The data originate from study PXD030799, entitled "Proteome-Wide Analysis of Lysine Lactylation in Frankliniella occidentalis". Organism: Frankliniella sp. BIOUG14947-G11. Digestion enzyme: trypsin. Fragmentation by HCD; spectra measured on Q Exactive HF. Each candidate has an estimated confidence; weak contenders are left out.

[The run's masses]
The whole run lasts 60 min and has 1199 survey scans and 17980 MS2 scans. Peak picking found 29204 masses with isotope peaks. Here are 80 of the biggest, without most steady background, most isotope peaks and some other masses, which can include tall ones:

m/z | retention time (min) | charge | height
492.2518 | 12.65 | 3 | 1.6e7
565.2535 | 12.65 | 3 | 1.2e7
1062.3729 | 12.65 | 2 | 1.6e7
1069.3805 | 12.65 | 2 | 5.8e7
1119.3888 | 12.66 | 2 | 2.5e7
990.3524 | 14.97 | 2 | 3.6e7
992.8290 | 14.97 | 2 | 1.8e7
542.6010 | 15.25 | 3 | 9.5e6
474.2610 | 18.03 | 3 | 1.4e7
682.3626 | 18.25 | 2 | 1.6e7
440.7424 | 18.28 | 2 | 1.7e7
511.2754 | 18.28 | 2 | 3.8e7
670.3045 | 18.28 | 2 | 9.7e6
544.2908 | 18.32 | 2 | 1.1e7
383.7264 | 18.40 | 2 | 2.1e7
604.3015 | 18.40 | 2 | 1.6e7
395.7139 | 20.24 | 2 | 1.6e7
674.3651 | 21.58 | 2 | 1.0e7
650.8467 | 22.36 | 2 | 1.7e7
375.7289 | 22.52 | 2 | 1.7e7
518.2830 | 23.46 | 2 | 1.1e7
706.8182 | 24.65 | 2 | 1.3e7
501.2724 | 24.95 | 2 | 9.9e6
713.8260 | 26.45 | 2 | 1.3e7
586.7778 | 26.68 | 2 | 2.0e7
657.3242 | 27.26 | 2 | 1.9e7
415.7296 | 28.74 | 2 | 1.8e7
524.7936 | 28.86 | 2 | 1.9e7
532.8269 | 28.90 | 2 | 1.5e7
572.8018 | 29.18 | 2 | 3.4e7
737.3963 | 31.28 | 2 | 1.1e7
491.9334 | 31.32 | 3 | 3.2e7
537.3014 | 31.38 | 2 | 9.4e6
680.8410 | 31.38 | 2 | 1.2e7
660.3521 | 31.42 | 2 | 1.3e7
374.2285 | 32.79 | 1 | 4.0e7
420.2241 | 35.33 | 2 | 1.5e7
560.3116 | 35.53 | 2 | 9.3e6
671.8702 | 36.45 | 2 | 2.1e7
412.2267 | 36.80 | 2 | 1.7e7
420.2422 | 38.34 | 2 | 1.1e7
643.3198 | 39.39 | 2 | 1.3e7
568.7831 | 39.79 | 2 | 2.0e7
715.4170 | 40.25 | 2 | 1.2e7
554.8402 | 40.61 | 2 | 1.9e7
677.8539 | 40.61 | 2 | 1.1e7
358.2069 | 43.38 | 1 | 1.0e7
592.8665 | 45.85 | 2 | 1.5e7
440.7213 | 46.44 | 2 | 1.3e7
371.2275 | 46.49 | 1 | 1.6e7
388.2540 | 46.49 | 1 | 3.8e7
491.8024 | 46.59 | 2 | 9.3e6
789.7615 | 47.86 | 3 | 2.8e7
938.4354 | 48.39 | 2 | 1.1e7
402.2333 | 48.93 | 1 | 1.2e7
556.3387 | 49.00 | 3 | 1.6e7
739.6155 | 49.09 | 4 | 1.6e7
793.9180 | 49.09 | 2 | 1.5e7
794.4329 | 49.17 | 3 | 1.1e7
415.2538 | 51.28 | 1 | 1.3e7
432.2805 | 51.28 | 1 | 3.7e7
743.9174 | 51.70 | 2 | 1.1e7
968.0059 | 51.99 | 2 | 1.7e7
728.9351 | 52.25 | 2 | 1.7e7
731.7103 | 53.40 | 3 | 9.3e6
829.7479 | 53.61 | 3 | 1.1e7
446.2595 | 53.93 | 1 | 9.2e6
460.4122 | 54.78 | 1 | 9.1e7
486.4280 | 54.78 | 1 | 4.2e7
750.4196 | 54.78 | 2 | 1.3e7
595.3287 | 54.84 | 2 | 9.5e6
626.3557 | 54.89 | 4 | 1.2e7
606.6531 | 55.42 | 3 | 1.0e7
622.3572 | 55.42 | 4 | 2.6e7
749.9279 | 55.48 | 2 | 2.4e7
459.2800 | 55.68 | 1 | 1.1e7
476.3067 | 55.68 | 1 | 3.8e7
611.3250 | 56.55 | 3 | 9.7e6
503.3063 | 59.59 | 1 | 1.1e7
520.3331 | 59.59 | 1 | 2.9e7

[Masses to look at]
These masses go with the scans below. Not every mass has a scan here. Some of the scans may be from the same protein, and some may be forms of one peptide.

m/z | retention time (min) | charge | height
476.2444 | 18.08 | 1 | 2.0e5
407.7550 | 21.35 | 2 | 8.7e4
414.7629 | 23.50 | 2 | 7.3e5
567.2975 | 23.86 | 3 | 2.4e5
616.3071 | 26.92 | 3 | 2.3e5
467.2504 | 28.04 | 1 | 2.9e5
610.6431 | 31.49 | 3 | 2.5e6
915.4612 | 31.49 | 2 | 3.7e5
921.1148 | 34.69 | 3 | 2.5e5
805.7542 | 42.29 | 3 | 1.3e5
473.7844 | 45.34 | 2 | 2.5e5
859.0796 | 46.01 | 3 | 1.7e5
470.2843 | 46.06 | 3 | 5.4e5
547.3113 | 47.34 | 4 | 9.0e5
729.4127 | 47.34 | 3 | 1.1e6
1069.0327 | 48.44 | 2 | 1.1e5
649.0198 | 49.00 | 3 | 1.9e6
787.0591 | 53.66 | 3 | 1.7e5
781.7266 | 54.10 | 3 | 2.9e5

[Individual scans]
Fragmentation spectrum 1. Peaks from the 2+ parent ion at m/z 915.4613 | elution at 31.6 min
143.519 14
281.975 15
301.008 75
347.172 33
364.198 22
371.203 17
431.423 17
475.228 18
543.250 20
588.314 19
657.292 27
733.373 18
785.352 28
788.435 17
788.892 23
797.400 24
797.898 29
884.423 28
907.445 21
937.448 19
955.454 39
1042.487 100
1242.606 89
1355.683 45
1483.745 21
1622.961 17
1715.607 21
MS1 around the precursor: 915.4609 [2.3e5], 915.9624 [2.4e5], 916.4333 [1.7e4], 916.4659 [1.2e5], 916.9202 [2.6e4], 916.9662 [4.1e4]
Possible peptides:
#1 FAQQLK[+72.0211]SAVQNGDSHK, probability 0.90
From: Vitellogenin-1 (LOC113202497, A0A6J1RUH2, Frankliniella occidentalis)
Matched peaks: 371.203 is y3, 543.250 is y5, 657.292 is y6, 785.352 is y7, 884.423 is y8, 955.454 is y9, 1042.487 is y10, 1242.606 is y11, 1355.683 is y12, 1483.745 is y13, 347.172 is b3, 475.228 is b4, 588.314 is b5, 788.435 is b6, 937.448 is y9-H2O, 733.373 is y13-H2O 2+, 797.400 is y14-H2O 2+, 797.898 is y14-NH3 2+

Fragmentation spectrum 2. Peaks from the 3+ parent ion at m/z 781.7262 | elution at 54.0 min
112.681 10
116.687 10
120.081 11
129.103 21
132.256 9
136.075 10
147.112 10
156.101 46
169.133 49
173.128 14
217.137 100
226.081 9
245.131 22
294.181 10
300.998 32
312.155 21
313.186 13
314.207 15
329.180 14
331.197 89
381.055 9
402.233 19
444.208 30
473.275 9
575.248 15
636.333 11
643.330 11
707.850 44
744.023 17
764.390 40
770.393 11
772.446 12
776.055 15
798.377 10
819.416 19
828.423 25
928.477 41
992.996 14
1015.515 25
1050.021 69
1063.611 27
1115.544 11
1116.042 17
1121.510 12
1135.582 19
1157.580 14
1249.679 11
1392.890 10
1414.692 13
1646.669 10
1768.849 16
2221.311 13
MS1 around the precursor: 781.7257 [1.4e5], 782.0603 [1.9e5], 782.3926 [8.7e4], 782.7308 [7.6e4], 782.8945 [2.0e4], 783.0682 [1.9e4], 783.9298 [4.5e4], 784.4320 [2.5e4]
Possible peptides:
#1 IMNEK[+72.0211]QIEQAAHELYAAPSK, probability 0.90
From: Vitellogenin-1 (LOC113202497, A0A6J1RUH2, Frankliniella occidentalis)
Matched peaks: 147.112 is y1, 331.197 is y3, 402.233 is y4, 473.275 is y5, 636.333 is y6, 1015.515 is y9, 1157.580 is y11, 643.330 is y12 2+, 1414.692 is y13, 707.850 is y13 2+, 764.390 is y14 2+, 828.423 is y15 2+, 928.477 is y16 2+, 992.996 is y17 2+, 1050.021 is y18 2+, 1115.544 is y19 2+, 245.131 is b2, 129.103 is y1-H2O, 313.186 is y3-H2O, 819.416 is y15-H2O 2+, 798.377 is b6-H2O, 217.137 is a2, 776.055 is parent-NH3 3+, 329.180 is int K[+72.0211]Q, 444.208 is int NEK[+72.0211], 575.248 is int MNEK[+72.0211], 136.075 is Imm-Y, 1116.042 is y19 2+ isotope

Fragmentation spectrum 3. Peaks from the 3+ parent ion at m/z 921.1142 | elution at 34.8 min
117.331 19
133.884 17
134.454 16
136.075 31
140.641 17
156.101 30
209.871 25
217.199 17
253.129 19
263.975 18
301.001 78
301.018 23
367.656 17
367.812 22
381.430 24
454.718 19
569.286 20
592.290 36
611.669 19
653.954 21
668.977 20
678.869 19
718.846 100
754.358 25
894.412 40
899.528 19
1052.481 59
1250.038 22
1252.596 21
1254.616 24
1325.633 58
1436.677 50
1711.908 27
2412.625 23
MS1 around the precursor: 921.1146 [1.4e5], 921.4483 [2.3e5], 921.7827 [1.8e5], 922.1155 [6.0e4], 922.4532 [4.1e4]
Possible peptides:
#1 QIEQAAHELYAAPSK[+72.0211]SASQSESASAK, probability 0.40
#2 anything else, probability 0.60
From: Vitellogenin-1 (LOC113202497, A0A6J1RUH2, Frankliniella occidentalis), if the peptide is right
Matched peaks: 592.290 is y6, 894.412 is y9, 1052.481 is y11, 1252.596 is y12, 1436.677 is y14, 718.846 is y14 2+, 754.358 is y15 2+, 1254.616 is b11, 1325.633 is b12, 136.075 is Imm-Y

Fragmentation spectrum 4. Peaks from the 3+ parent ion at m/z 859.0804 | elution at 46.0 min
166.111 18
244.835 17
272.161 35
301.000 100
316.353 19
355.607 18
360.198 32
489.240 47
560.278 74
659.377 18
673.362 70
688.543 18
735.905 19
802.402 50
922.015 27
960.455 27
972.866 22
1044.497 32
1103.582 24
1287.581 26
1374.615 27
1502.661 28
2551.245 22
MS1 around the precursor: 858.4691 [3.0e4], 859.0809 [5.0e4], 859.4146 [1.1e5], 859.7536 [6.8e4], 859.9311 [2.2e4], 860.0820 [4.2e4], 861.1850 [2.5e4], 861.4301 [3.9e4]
Possible peptides:
#1 SAIESAAN[+0.9840]K[+86.0368]LQSQDNQELAENAR selected as M+1, probability 0.35
#2 anything else, probability 0.65
From: Vitellogenin-1 (LOC113202497, A0A6J1RUH2, Frankliniella occidentalis), if the peptide is right
Matched peaks: 360.198 is y3, 489.240 is y4, 560.278 is y5, 673.362 is y6, 802.402 is y7, 1044.497 is y9, 1287.581 is y11, 1374.615 is y12, 1502.661 is y13, 272.161 is b3

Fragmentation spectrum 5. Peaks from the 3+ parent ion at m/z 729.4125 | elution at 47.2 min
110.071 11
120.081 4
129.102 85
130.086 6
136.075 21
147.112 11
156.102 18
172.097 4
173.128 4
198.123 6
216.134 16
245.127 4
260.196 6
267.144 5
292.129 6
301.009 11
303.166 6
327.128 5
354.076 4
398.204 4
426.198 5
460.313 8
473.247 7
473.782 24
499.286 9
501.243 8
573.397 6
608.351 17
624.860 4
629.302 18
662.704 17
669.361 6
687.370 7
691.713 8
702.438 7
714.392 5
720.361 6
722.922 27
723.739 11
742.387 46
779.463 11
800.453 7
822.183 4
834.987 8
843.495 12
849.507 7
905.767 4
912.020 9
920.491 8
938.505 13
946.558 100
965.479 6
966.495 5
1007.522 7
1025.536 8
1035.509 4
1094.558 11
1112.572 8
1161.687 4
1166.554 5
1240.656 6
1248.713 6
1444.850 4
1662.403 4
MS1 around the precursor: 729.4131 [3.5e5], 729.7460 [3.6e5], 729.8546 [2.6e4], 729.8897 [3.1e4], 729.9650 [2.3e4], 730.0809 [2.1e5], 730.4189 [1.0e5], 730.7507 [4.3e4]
Possible peptides:
#1 LSYHQLPVSSKPFEIK[+72.0211]LK, probability 0.90
From: Vitellogenin-1 (LOC113202497, A0A6J1RUH2, Frankliniella occidentalis)
Matched peaks: 147.112 is y1, 260.196 is y2, 460.313 is y3, 573.397 is y4, 702.438 is y5, 849.507 is y6, 946.558 is y7, 473.782 is y7 2+, 1161.687 is y9, 1248.713 is y10, 624.860 is y10 2+, 1444.850 is y12, 722.922 is y12 2+, 779.463 is y13 2+, 843.495 is y14 2+, 912.020 is y15 2+, 608.351 is y15 3+, 662.704 is y16 3+, 691.713 is y17 3+, 501.243 is b4, 629.302 is b5, 742.387 is b6, 938.505 is b8, 1025.536 is b9, 1112.572 is b10, 1240.656 is b11, 669.361 is b12 2+, 129.102 is y1-H2O, 130.086 is y1-NH3, 834.987 is y14-NH3 2+, 920.491 is b8-H2O, 1007.522 is b9-H2O, 1094.558 is b10-H2O, 173.128 is a2, 473.247 is a4, 714.392 is a6, 723.739 is parent-NH3 3+, 198.123 is int SK-H2O, 216.134 is int SK, 245.127 is int PF, 303.166 is int SSK, 499.286 is int PVSSK, 687.370 is int PFEIK[+72.0211], 800.453 is int PFEIK[+72.0211]L, 110.071 is Imm-H, 120.081 is Imm-F, 136.075 is Imm-Y

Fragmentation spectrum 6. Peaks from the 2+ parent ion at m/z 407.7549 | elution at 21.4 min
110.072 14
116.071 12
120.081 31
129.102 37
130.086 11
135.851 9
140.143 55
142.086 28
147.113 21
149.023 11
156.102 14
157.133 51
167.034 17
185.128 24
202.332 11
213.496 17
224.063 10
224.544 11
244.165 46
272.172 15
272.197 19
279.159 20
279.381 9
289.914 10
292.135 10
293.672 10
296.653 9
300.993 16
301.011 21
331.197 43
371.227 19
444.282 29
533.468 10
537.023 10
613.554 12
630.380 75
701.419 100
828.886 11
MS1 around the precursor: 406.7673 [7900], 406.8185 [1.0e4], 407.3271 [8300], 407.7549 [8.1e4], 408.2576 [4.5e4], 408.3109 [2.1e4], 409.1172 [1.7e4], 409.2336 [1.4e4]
Possible peptides:
#1 LAK[+58.0055]ISPK, probability 0.75
#2 anything else, probability 0.25
From: Vitellogenin-1 (LOC113202497, A0A6J1RUH2, Frankliniella occidentalis), if the peptide is right
Matched peaks: 147.113 is y1, 244.165 is y2, 331.197 is y3, 444.282 is y4, 630.380 is y5, 701.419 is y6, 185.128 is b2, 371.227 is b3, 129.102 is y1-H2O, 130.086 is y1-NH3, 157.133 is a2

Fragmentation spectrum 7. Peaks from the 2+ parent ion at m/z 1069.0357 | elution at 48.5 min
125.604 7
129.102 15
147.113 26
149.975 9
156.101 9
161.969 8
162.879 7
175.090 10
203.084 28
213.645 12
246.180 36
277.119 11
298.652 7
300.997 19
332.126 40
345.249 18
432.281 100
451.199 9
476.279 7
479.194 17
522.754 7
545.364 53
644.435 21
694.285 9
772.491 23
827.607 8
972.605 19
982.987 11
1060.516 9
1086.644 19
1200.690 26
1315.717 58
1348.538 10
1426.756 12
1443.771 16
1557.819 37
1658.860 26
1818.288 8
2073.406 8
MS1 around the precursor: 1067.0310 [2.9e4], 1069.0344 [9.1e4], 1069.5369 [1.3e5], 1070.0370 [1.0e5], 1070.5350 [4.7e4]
Possible peptides:
#1 MAEFTNQDNNK[+72.0211]QVISVVK, probability 0.90
From: Vitellogenin-1 (LOC113202497, A0A6J1RUH2, Frankliniella occidentalis)
Matched peaks: 147.113 is y1, 246.180 is y2, 345.249 is y3, 432.281 is y4, 545.364 is y5, 644.435 is y6, 772.491 is y7, 972.605 is y8, 1086.644 is y9, 1200.690 is y10, 1315.717 is y11, 1443.771 is y12, 1557.819 is y13, 1658.860 is y14, 203.084 is b2, 332.126 is b3, 479.194 is b4, 694.285 is b6, 129.102 is y1-H2O, 1426.756 is y12-NH3, 1348.538 is b11-NH3, 175.090 is a2, 451.199 is a4, 1060.516 is parent-NH3 2+, 277.119 is int EF

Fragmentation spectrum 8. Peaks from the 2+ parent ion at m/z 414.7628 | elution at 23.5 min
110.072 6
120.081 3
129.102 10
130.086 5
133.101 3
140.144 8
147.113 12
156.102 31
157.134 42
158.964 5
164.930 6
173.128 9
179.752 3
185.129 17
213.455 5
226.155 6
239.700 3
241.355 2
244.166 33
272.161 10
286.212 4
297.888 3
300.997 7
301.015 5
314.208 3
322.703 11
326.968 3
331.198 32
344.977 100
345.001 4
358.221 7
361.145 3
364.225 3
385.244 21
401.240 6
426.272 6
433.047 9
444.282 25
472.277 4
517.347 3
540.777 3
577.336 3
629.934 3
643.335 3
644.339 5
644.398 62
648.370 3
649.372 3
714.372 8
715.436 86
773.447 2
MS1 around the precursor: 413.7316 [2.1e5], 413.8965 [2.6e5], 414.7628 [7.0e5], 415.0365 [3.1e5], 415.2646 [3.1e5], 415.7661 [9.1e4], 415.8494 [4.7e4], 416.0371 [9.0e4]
Possible peptides:
#1 LAK[+72.0211]ISPK, probability 0.75
#2 anything else, probability 0.25
From: Vitellogenin-1 (LOC113202497, A0A6J1RUH2, Frankliniella occidentalis), if the peptide is right
Matched peaks: 147.113 is y1, 244.166 is y2, 331.198 is y3, 444.282 is y4, 644.398 is y5, 322.703 is y5 2+, 715.436 is y6, 358.221 is y6 2+, 185.129 is b2, 385.244 is b3, 129.102 is y1-H2O, 130.086 is y1-NH3, 226.155 is y2-H2O, 426.272 is y4-H2O, 157.134 is a2, 272.161 is int AK[+72.0211], 286.212 is int K[+72.0211]I-CO, 314.208 is int K[+72.0211]I, 401.240 is int K[+72.0211]IS, 472.277 is int AK[+72.0211]IS

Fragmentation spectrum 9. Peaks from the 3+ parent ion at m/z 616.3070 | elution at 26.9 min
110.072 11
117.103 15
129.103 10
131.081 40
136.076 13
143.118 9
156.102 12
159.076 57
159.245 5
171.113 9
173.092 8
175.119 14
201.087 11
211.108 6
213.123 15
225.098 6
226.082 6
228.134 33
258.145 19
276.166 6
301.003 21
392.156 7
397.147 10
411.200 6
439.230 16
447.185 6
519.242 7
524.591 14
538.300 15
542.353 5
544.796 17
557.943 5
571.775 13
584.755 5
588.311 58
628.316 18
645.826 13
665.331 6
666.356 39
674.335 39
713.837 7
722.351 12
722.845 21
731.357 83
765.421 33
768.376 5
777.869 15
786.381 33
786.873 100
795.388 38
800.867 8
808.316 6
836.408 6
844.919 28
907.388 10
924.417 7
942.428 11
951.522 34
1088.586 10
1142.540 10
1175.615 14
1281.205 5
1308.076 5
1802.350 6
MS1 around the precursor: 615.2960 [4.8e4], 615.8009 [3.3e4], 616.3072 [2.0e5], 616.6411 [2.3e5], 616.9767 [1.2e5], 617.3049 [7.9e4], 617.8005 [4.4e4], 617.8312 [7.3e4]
Possible peptides:
#1 SAVQNGDSHK[+58.0055]VQVYTR, probability 0.75
#2 anything else, probability 0.25
From: Vitellogenin-1 (LOC113202497, A0A6J1RUH2, Frankliniella occidentalis), if the peptide is right
Matched peaks: 175.119 is y1, 276.166 is y2, 439.230 is y3, 538.300 is y4, 666.356 is y5, 765.421 is y6, 951.522 is y7, 1088.586 is y8, 544.796 is y8 2+, 1175.615 is y9, 588.311 is y9 2+, 645.826 is y10 2+, 674.335 is y11 2+, 731.357 is y12 2+, 795.388 is y13 2+, 844.919 is y14 2+, 159.076 is b2, 258.145 is b3, 786.381 is b14 2+, 665.331 is y11-H2O 2+, 722.351 is y12-H2O 2+, 722.845 is y12-NH3 2+, 786.873 is y13-NH3 2+, 836.408 is y14-NH3 2+, 777.869 is b14-NH3 2+, 131.081 is a2, 143.118 is int AV-CO, 171.113 is int AV, 225.098 is int SH, 228.134 is int VQ, 397.147 is int GDSH, 411.200 is int SHK[+58.0055], 110.072 is Imm-H, 136.076 is Imm-Y

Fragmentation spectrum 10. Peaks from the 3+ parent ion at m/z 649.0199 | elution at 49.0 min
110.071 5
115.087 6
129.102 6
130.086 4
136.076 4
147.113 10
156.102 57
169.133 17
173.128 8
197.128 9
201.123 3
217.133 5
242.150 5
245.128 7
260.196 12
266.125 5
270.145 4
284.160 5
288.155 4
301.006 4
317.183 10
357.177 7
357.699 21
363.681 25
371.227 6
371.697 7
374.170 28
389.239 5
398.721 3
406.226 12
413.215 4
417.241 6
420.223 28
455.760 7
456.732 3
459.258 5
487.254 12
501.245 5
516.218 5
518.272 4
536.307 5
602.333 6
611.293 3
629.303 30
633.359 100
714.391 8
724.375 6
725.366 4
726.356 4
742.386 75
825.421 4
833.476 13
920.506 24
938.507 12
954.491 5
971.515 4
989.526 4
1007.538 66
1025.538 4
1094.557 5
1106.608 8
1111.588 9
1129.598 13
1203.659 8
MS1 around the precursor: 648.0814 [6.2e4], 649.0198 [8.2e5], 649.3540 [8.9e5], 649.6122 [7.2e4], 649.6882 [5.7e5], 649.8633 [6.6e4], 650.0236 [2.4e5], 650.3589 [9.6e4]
Relative to scan 5, this peptide measures about 241.18 Da lighter. Recurring here: scan 5's b4, b5, b6, b8, b9, y1 and y2. Shifted by that mass, divided by the ion's charge: scan 5's y9 to 920.506 (y7 here), y10 to 1007.538 (y8 here), y12 to 1203.659 (y10 here), y12 2+ to 602.333 (y10 2+ here).
Possible peptides:
#1 LSYHQLPVSSK[+72.0211]PFEIK, probability 0.90
From: Vitellogenin-1 (LOC113202497, A0A6J1RUH2, Frankliniella occidentalis)
Matched peaks: 147.113 is y1, 260.196 is y2, 389.239 is y3, 536.307 is y4, 633.359 is y5, 317.183 is y5 2+, 833.476 is y6, 417.241 is y6 2+, 920.506 is y7, 1007.538 is y8, 1106.608 is y9, 1203.659 is y10, 602.333 is y10 2+, 201.123 is b2, 501.245 is b4, 629.303 is b5, 742.386 is b6, 371.697 is b6 2+, 420.223 is b7 2+, 938.507 is b8, 1025.538 is b9, 129.102 is y1-H2O, 130.086 is y1-NH3, 371.227 is y3-H2O, 989.526 is y8-H2O, 714.391 is y12-NH3 2+, 611.293 is b5-H2O, 724.375 is b6-H2O, 725.366 is b6-NH3, 1094.557 is b10-H2O, 173.128 is a2, 169.133 is int PV-CO, 197.128 is int PV, 217.133 is int PF-CO, 242.150 is int QL, 245.128 is int PF, 266.125 is int HQ, 270.145 is int SK[+72.0211]-H2O, 284.160 is int PVS, 288.155 is int SK[+72.0211], 374.170 is int PFE, 487.254 is int PFEI, 516.218 is int SYHQ, 110.071 is Imm-H, 136.076 is Imm-Y

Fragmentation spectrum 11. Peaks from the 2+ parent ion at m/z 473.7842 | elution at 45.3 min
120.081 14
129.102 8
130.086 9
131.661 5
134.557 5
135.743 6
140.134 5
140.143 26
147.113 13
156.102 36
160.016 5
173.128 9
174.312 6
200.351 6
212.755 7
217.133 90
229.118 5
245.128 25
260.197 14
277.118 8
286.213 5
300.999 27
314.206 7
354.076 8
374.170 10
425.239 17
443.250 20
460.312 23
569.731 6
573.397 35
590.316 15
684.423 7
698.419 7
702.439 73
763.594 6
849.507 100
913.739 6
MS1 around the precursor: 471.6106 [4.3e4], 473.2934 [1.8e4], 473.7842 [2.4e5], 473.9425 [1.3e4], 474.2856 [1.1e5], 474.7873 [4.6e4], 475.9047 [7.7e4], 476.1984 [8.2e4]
Compared with scan 5, the neutral mass is about 1239.66 Da lighter. Recurring here: scan 5's y1, y2, y3, y4, y5 and y6.
Possible peptides:
#1 PFEIK[+72.0211]LK, probability 0.90
From: Vitellogenin-1 (LOC113202497, A0A6J1RUH2, Frankliniella occidentalis)
Matched peaks: 147.113 is y1, 260.197 is y2, 460.312 is y3, 573.397 is y4, 702.439 is y5, 849.507 is y6, 245.128 is b2, 374.170 is b3, 129.102 is y1-H2O, 130.086 is y1-NH3, 684.423 is y5-H2O, 217.133 is a2, 277.118 is int FE, 286.213 is int IK[+72.0211]-CO, 314.206 is int IK[+72.0211], 425.239 is int EIK[+72.0211]-H2O, 443.250 is int EIK[+72.0211], 590.316 is int FEIK[+72.0211], 120.081 is Imm-F

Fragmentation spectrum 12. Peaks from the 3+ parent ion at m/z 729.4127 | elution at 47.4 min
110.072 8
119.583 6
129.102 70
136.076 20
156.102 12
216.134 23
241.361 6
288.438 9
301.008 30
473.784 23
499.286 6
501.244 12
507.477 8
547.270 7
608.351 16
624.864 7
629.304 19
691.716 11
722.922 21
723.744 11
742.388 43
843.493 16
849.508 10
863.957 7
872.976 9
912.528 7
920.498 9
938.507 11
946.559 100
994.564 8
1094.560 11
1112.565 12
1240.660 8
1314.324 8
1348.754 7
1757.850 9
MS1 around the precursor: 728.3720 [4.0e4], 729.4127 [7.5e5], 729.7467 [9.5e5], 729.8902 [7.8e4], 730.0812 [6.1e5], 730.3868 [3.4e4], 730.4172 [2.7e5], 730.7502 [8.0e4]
Possible peptides:
#1 LSYHQLPVSSKPFEIK[+72.0211]LK, probability 0.40
#2 anything else, probability 0.60
From: Vitellogenin-1 (LOC113202497, A0A6J1RUH2, Frankliniella occidentalis), if the peptide is right
Matched peaks: 849.508 is y6, 946.559 is y7, 473.784 is y7 2+, 624.864 is y10 2+, 722.922 is y12 2+, 843.493 is y14 2+, 608.351 is y15 3+, 691.716 is y17 3+, 501.244 is b4, 629.304 is b5, 742.388 is b6, 938.507 is b8, 1112.565 is b10, 1240.660 is b11, 863.957 is b15 2+, 129.102 is y1-H2O, 920.498 is b8-H2O, 1094.560 is b10-H2O, 723.744 is parent-NH3 3+, 216.134 is int SK, 499.286 is int PVSSK, 110.072 is Imm-H, 136.076 is Imm-Y

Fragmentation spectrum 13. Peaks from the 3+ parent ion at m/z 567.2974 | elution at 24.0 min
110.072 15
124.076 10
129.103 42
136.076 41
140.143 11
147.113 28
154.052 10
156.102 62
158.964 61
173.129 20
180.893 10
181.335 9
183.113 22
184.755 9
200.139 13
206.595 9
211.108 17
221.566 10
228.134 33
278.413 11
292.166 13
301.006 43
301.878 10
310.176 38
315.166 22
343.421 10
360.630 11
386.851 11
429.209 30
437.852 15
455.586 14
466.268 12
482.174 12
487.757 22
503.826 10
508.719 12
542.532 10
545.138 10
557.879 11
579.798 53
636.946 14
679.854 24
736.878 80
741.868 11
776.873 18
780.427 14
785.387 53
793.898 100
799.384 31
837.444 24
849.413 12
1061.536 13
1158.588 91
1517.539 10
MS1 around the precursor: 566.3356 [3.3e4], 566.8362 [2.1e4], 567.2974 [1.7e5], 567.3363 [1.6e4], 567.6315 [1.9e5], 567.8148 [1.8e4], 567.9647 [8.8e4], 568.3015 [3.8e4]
Possible peptides:
#1 INNK[+72.0211]PSHGSLNGVYK, probability 0.90
From: Vitellogenin-1 (LOC113202497, A0A6J1RUH2, Frankliniella occidentalis)
Matched peaks: 147.113 is y1, 310.176 is y2, 466.268 is y4, 780.427 is y7, 837.444 is y8, 487.757 is y9 2+, 1061.536 is y10, 1158.588 is y11, 579.798 is y11 2+, 679.854 is y12 2+, 736.878 is y13 2+, 793.898 is y14 2+, 228.134 is b2, 129.103 is y1-H2O, 292.166 is y2-H2O, 785.387 is y14-NH3 2+, 211.108 is b2-NH3, 200.139 is a2, 315.166 is int NK[+72.0211], 429.209 is int NNK[+72.0211], 110.072 is Imm-H, 136.076 is Imm-Y

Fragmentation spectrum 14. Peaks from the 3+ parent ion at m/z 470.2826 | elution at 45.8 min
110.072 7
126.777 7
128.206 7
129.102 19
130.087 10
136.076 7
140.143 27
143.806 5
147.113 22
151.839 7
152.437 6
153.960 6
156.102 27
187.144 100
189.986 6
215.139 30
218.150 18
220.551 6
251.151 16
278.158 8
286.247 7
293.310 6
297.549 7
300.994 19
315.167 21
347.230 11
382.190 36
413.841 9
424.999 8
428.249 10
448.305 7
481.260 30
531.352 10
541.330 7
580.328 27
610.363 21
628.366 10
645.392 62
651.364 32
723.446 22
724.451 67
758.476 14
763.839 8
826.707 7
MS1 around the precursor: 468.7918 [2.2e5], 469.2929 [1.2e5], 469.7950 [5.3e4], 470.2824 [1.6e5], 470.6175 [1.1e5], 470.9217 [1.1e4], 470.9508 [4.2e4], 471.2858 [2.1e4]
Possible peptides:
#1 LHMVVALNK[+72.0211]LAK, probability 0.90
From: Vitellogenin-1 (LOC113202497, A0A6J1RUH2, Frankliniella occidentalis)
Matched peaks: 147.113 is y1, 218.150 is y2, 531.352 is y4, 645.392 is y5, 758.476 is y6, 251.151 is b2, 382.190 is b3, 481.260 is b4, 580.328 is b5, 651.364 is b6, 129.102 is y1-H2O, 130.087 is y1-NH3, 628.366 is y5-NH3, 428.249 is int LNK[+72.0211], 110.072 is Imm-H

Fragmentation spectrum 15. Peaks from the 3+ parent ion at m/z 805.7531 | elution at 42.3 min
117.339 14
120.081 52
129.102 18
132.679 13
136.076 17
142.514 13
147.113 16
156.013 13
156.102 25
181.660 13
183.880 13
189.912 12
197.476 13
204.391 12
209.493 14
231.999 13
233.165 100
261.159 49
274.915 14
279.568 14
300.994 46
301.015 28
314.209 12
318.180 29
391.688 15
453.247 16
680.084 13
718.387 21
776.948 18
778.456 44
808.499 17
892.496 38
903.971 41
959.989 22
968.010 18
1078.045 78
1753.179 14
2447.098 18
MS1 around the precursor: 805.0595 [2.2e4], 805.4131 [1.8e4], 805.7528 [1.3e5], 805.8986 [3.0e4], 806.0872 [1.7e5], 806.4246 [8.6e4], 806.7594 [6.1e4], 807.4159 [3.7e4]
Possible peptides:
#1 FIGYQGSNIAASSQVNPVHAVQK, probability 0.90
From: Vitellogenin-1 (LOC113202497, A0A6J1RUH2, Frankliniella occidentalis)
Matched peaks: 147.113 is y1, 778.456 is y7, 892.496 is y8, 718.387 is y14 2+, 903.971 is y18 2+, 968.010 is y19 2+, 1078.045 is y21 2+, 261.159 is b2, 318.180 is b3, 129.102 is y1-H2O, 233.165 is a2, 120.081 is Imm-F, 136.076 is Imm-Y

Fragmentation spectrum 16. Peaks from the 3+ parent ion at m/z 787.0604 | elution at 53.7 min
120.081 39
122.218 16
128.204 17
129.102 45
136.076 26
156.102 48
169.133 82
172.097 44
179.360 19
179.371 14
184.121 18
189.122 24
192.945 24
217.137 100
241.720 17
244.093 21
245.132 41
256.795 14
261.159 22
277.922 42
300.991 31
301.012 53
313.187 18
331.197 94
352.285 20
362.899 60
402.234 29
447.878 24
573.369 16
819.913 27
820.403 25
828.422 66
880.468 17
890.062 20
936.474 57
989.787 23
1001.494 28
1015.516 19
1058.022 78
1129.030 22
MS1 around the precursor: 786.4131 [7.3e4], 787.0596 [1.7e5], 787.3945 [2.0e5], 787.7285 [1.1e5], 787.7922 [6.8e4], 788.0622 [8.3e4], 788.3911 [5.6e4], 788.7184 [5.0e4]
Possible peptides:
#1 IMN[+0.9840]EK[+86.0368]QIEQAAHELYAAPSK selected as M+1, probability 0.35
#2 anything else, probability 0.65
From: Vitellogenin-1 (LOC113202497, A0A6J1RUH2, Frankliniella occidentalis), if the peptide is right
Matched peaks: 331.197 is y3, 402.234 is y4, 1015.516 is y9, 828.422 is y15 2+, 245.132 is b2, 129.102 is y1-H2O, 313.187 is y3-H2O, 819.913 is y15-NH3 2+, 217.137 is a2, 136.076 is Imm-Y

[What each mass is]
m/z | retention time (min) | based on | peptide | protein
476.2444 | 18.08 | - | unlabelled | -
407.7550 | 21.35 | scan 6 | LAK[+58.0055]ISPK (uncertain) | Vitellogenin-1 (A0A6J1RUH2), if the peptide is right
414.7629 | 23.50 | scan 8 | LAK[+72.0211]ISPK (uncertain) | Vitellogenin-1 (A0A6J1RUH2), if the peptide is right
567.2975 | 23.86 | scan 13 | INNK[+72.0211]PSHGSLNGVYK | Vitellogenin-1 (A0A6J1RUH2)
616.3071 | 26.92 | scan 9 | SAVQNGDSHK[+58.0055]VQVYTR (uncertain) | Vitellogenin-1 (A0A6J1RUH2), if the peptide is right
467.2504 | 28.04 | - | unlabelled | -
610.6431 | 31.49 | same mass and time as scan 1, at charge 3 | FAQQLK[+72.0211]SAVQNGDSHK | Vitellogenin-1 (A0A6J1RUH2)
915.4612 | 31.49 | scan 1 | FAQQLK[+72.0211]SAVQNGDSHK | Vitellogenin-1 (A0A6J1RUH2)
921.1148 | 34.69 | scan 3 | QIEQAAHELYAAPSK[+72.0211]SASQSESASAK (only a guess) | Vitellogenin-1 (A0A6J1RUH2), if the peptide is right
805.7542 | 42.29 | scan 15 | FIGYQGSNIAASSQVNPVHAVQK | Vitellogenin-1 (A0A6J1RUH2)
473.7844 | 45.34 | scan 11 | PFEIK[+72.0211]LK | Vitellogenin-1 (A0A6J1RUH2)
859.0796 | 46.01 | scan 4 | SAIESAAN[+0.9840]K[+86.0368]LQSQDNQELAENAR selected as M+1 (only a guess) | Vitellogenin-1 (A0A6J1RUH2), if the peptide is right
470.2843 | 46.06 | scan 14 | LHMVVALNK[+72.0211]LAK | Vitellogenin-1 (A0A6J1RUH2)
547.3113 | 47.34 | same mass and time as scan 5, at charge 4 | LSYHQLPVSSKPFEIK[+72.0211]LK | Vitellogenin-1 (A0A6J1RUH2)
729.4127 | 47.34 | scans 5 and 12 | LSYHQLPVSSKPFEIK[+72.0211]LK | Vitellogenin-1 (A0A6J1RUH2)
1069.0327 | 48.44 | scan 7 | MAEFTNQDNNK[+72.0211]QVISVVK | Vitellogenin-1 (A0A6J1RUH2)
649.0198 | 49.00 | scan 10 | LSYHQLPVSSK[+72.0211]PFEIK | Vitellogenin-1 (A0A6J1RUH2)
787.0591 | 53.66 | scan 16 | IMN[+0.9840]EK[+86.0368]QIEQAAHELYAAPSK selected as M+1 (only a guess) | Vitellogenin-1 (A0A6J1RUH2), if the peptide is right
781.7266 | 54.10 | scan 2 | IMNEK[+72.0211]QIEQAAHELYAAPSK | Vitellogenin-1 (A0A6J1RUH2)

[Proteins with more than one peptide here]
- Scans 1, 2, 5, 7, 10, 11, 13, 14 and 15: 9 peptides of Vitellogenin-1 (LOC113202497, A0A6J1RUH2, Frankliniella occidentalis). These scans cover residues 95-112, 154-168, 574-596, 629-648, 783-798, 834-845 and 889-906 of its 2014 residues. Scans 3, 4, 6, 8, 9, 12 and 16 may belong here too.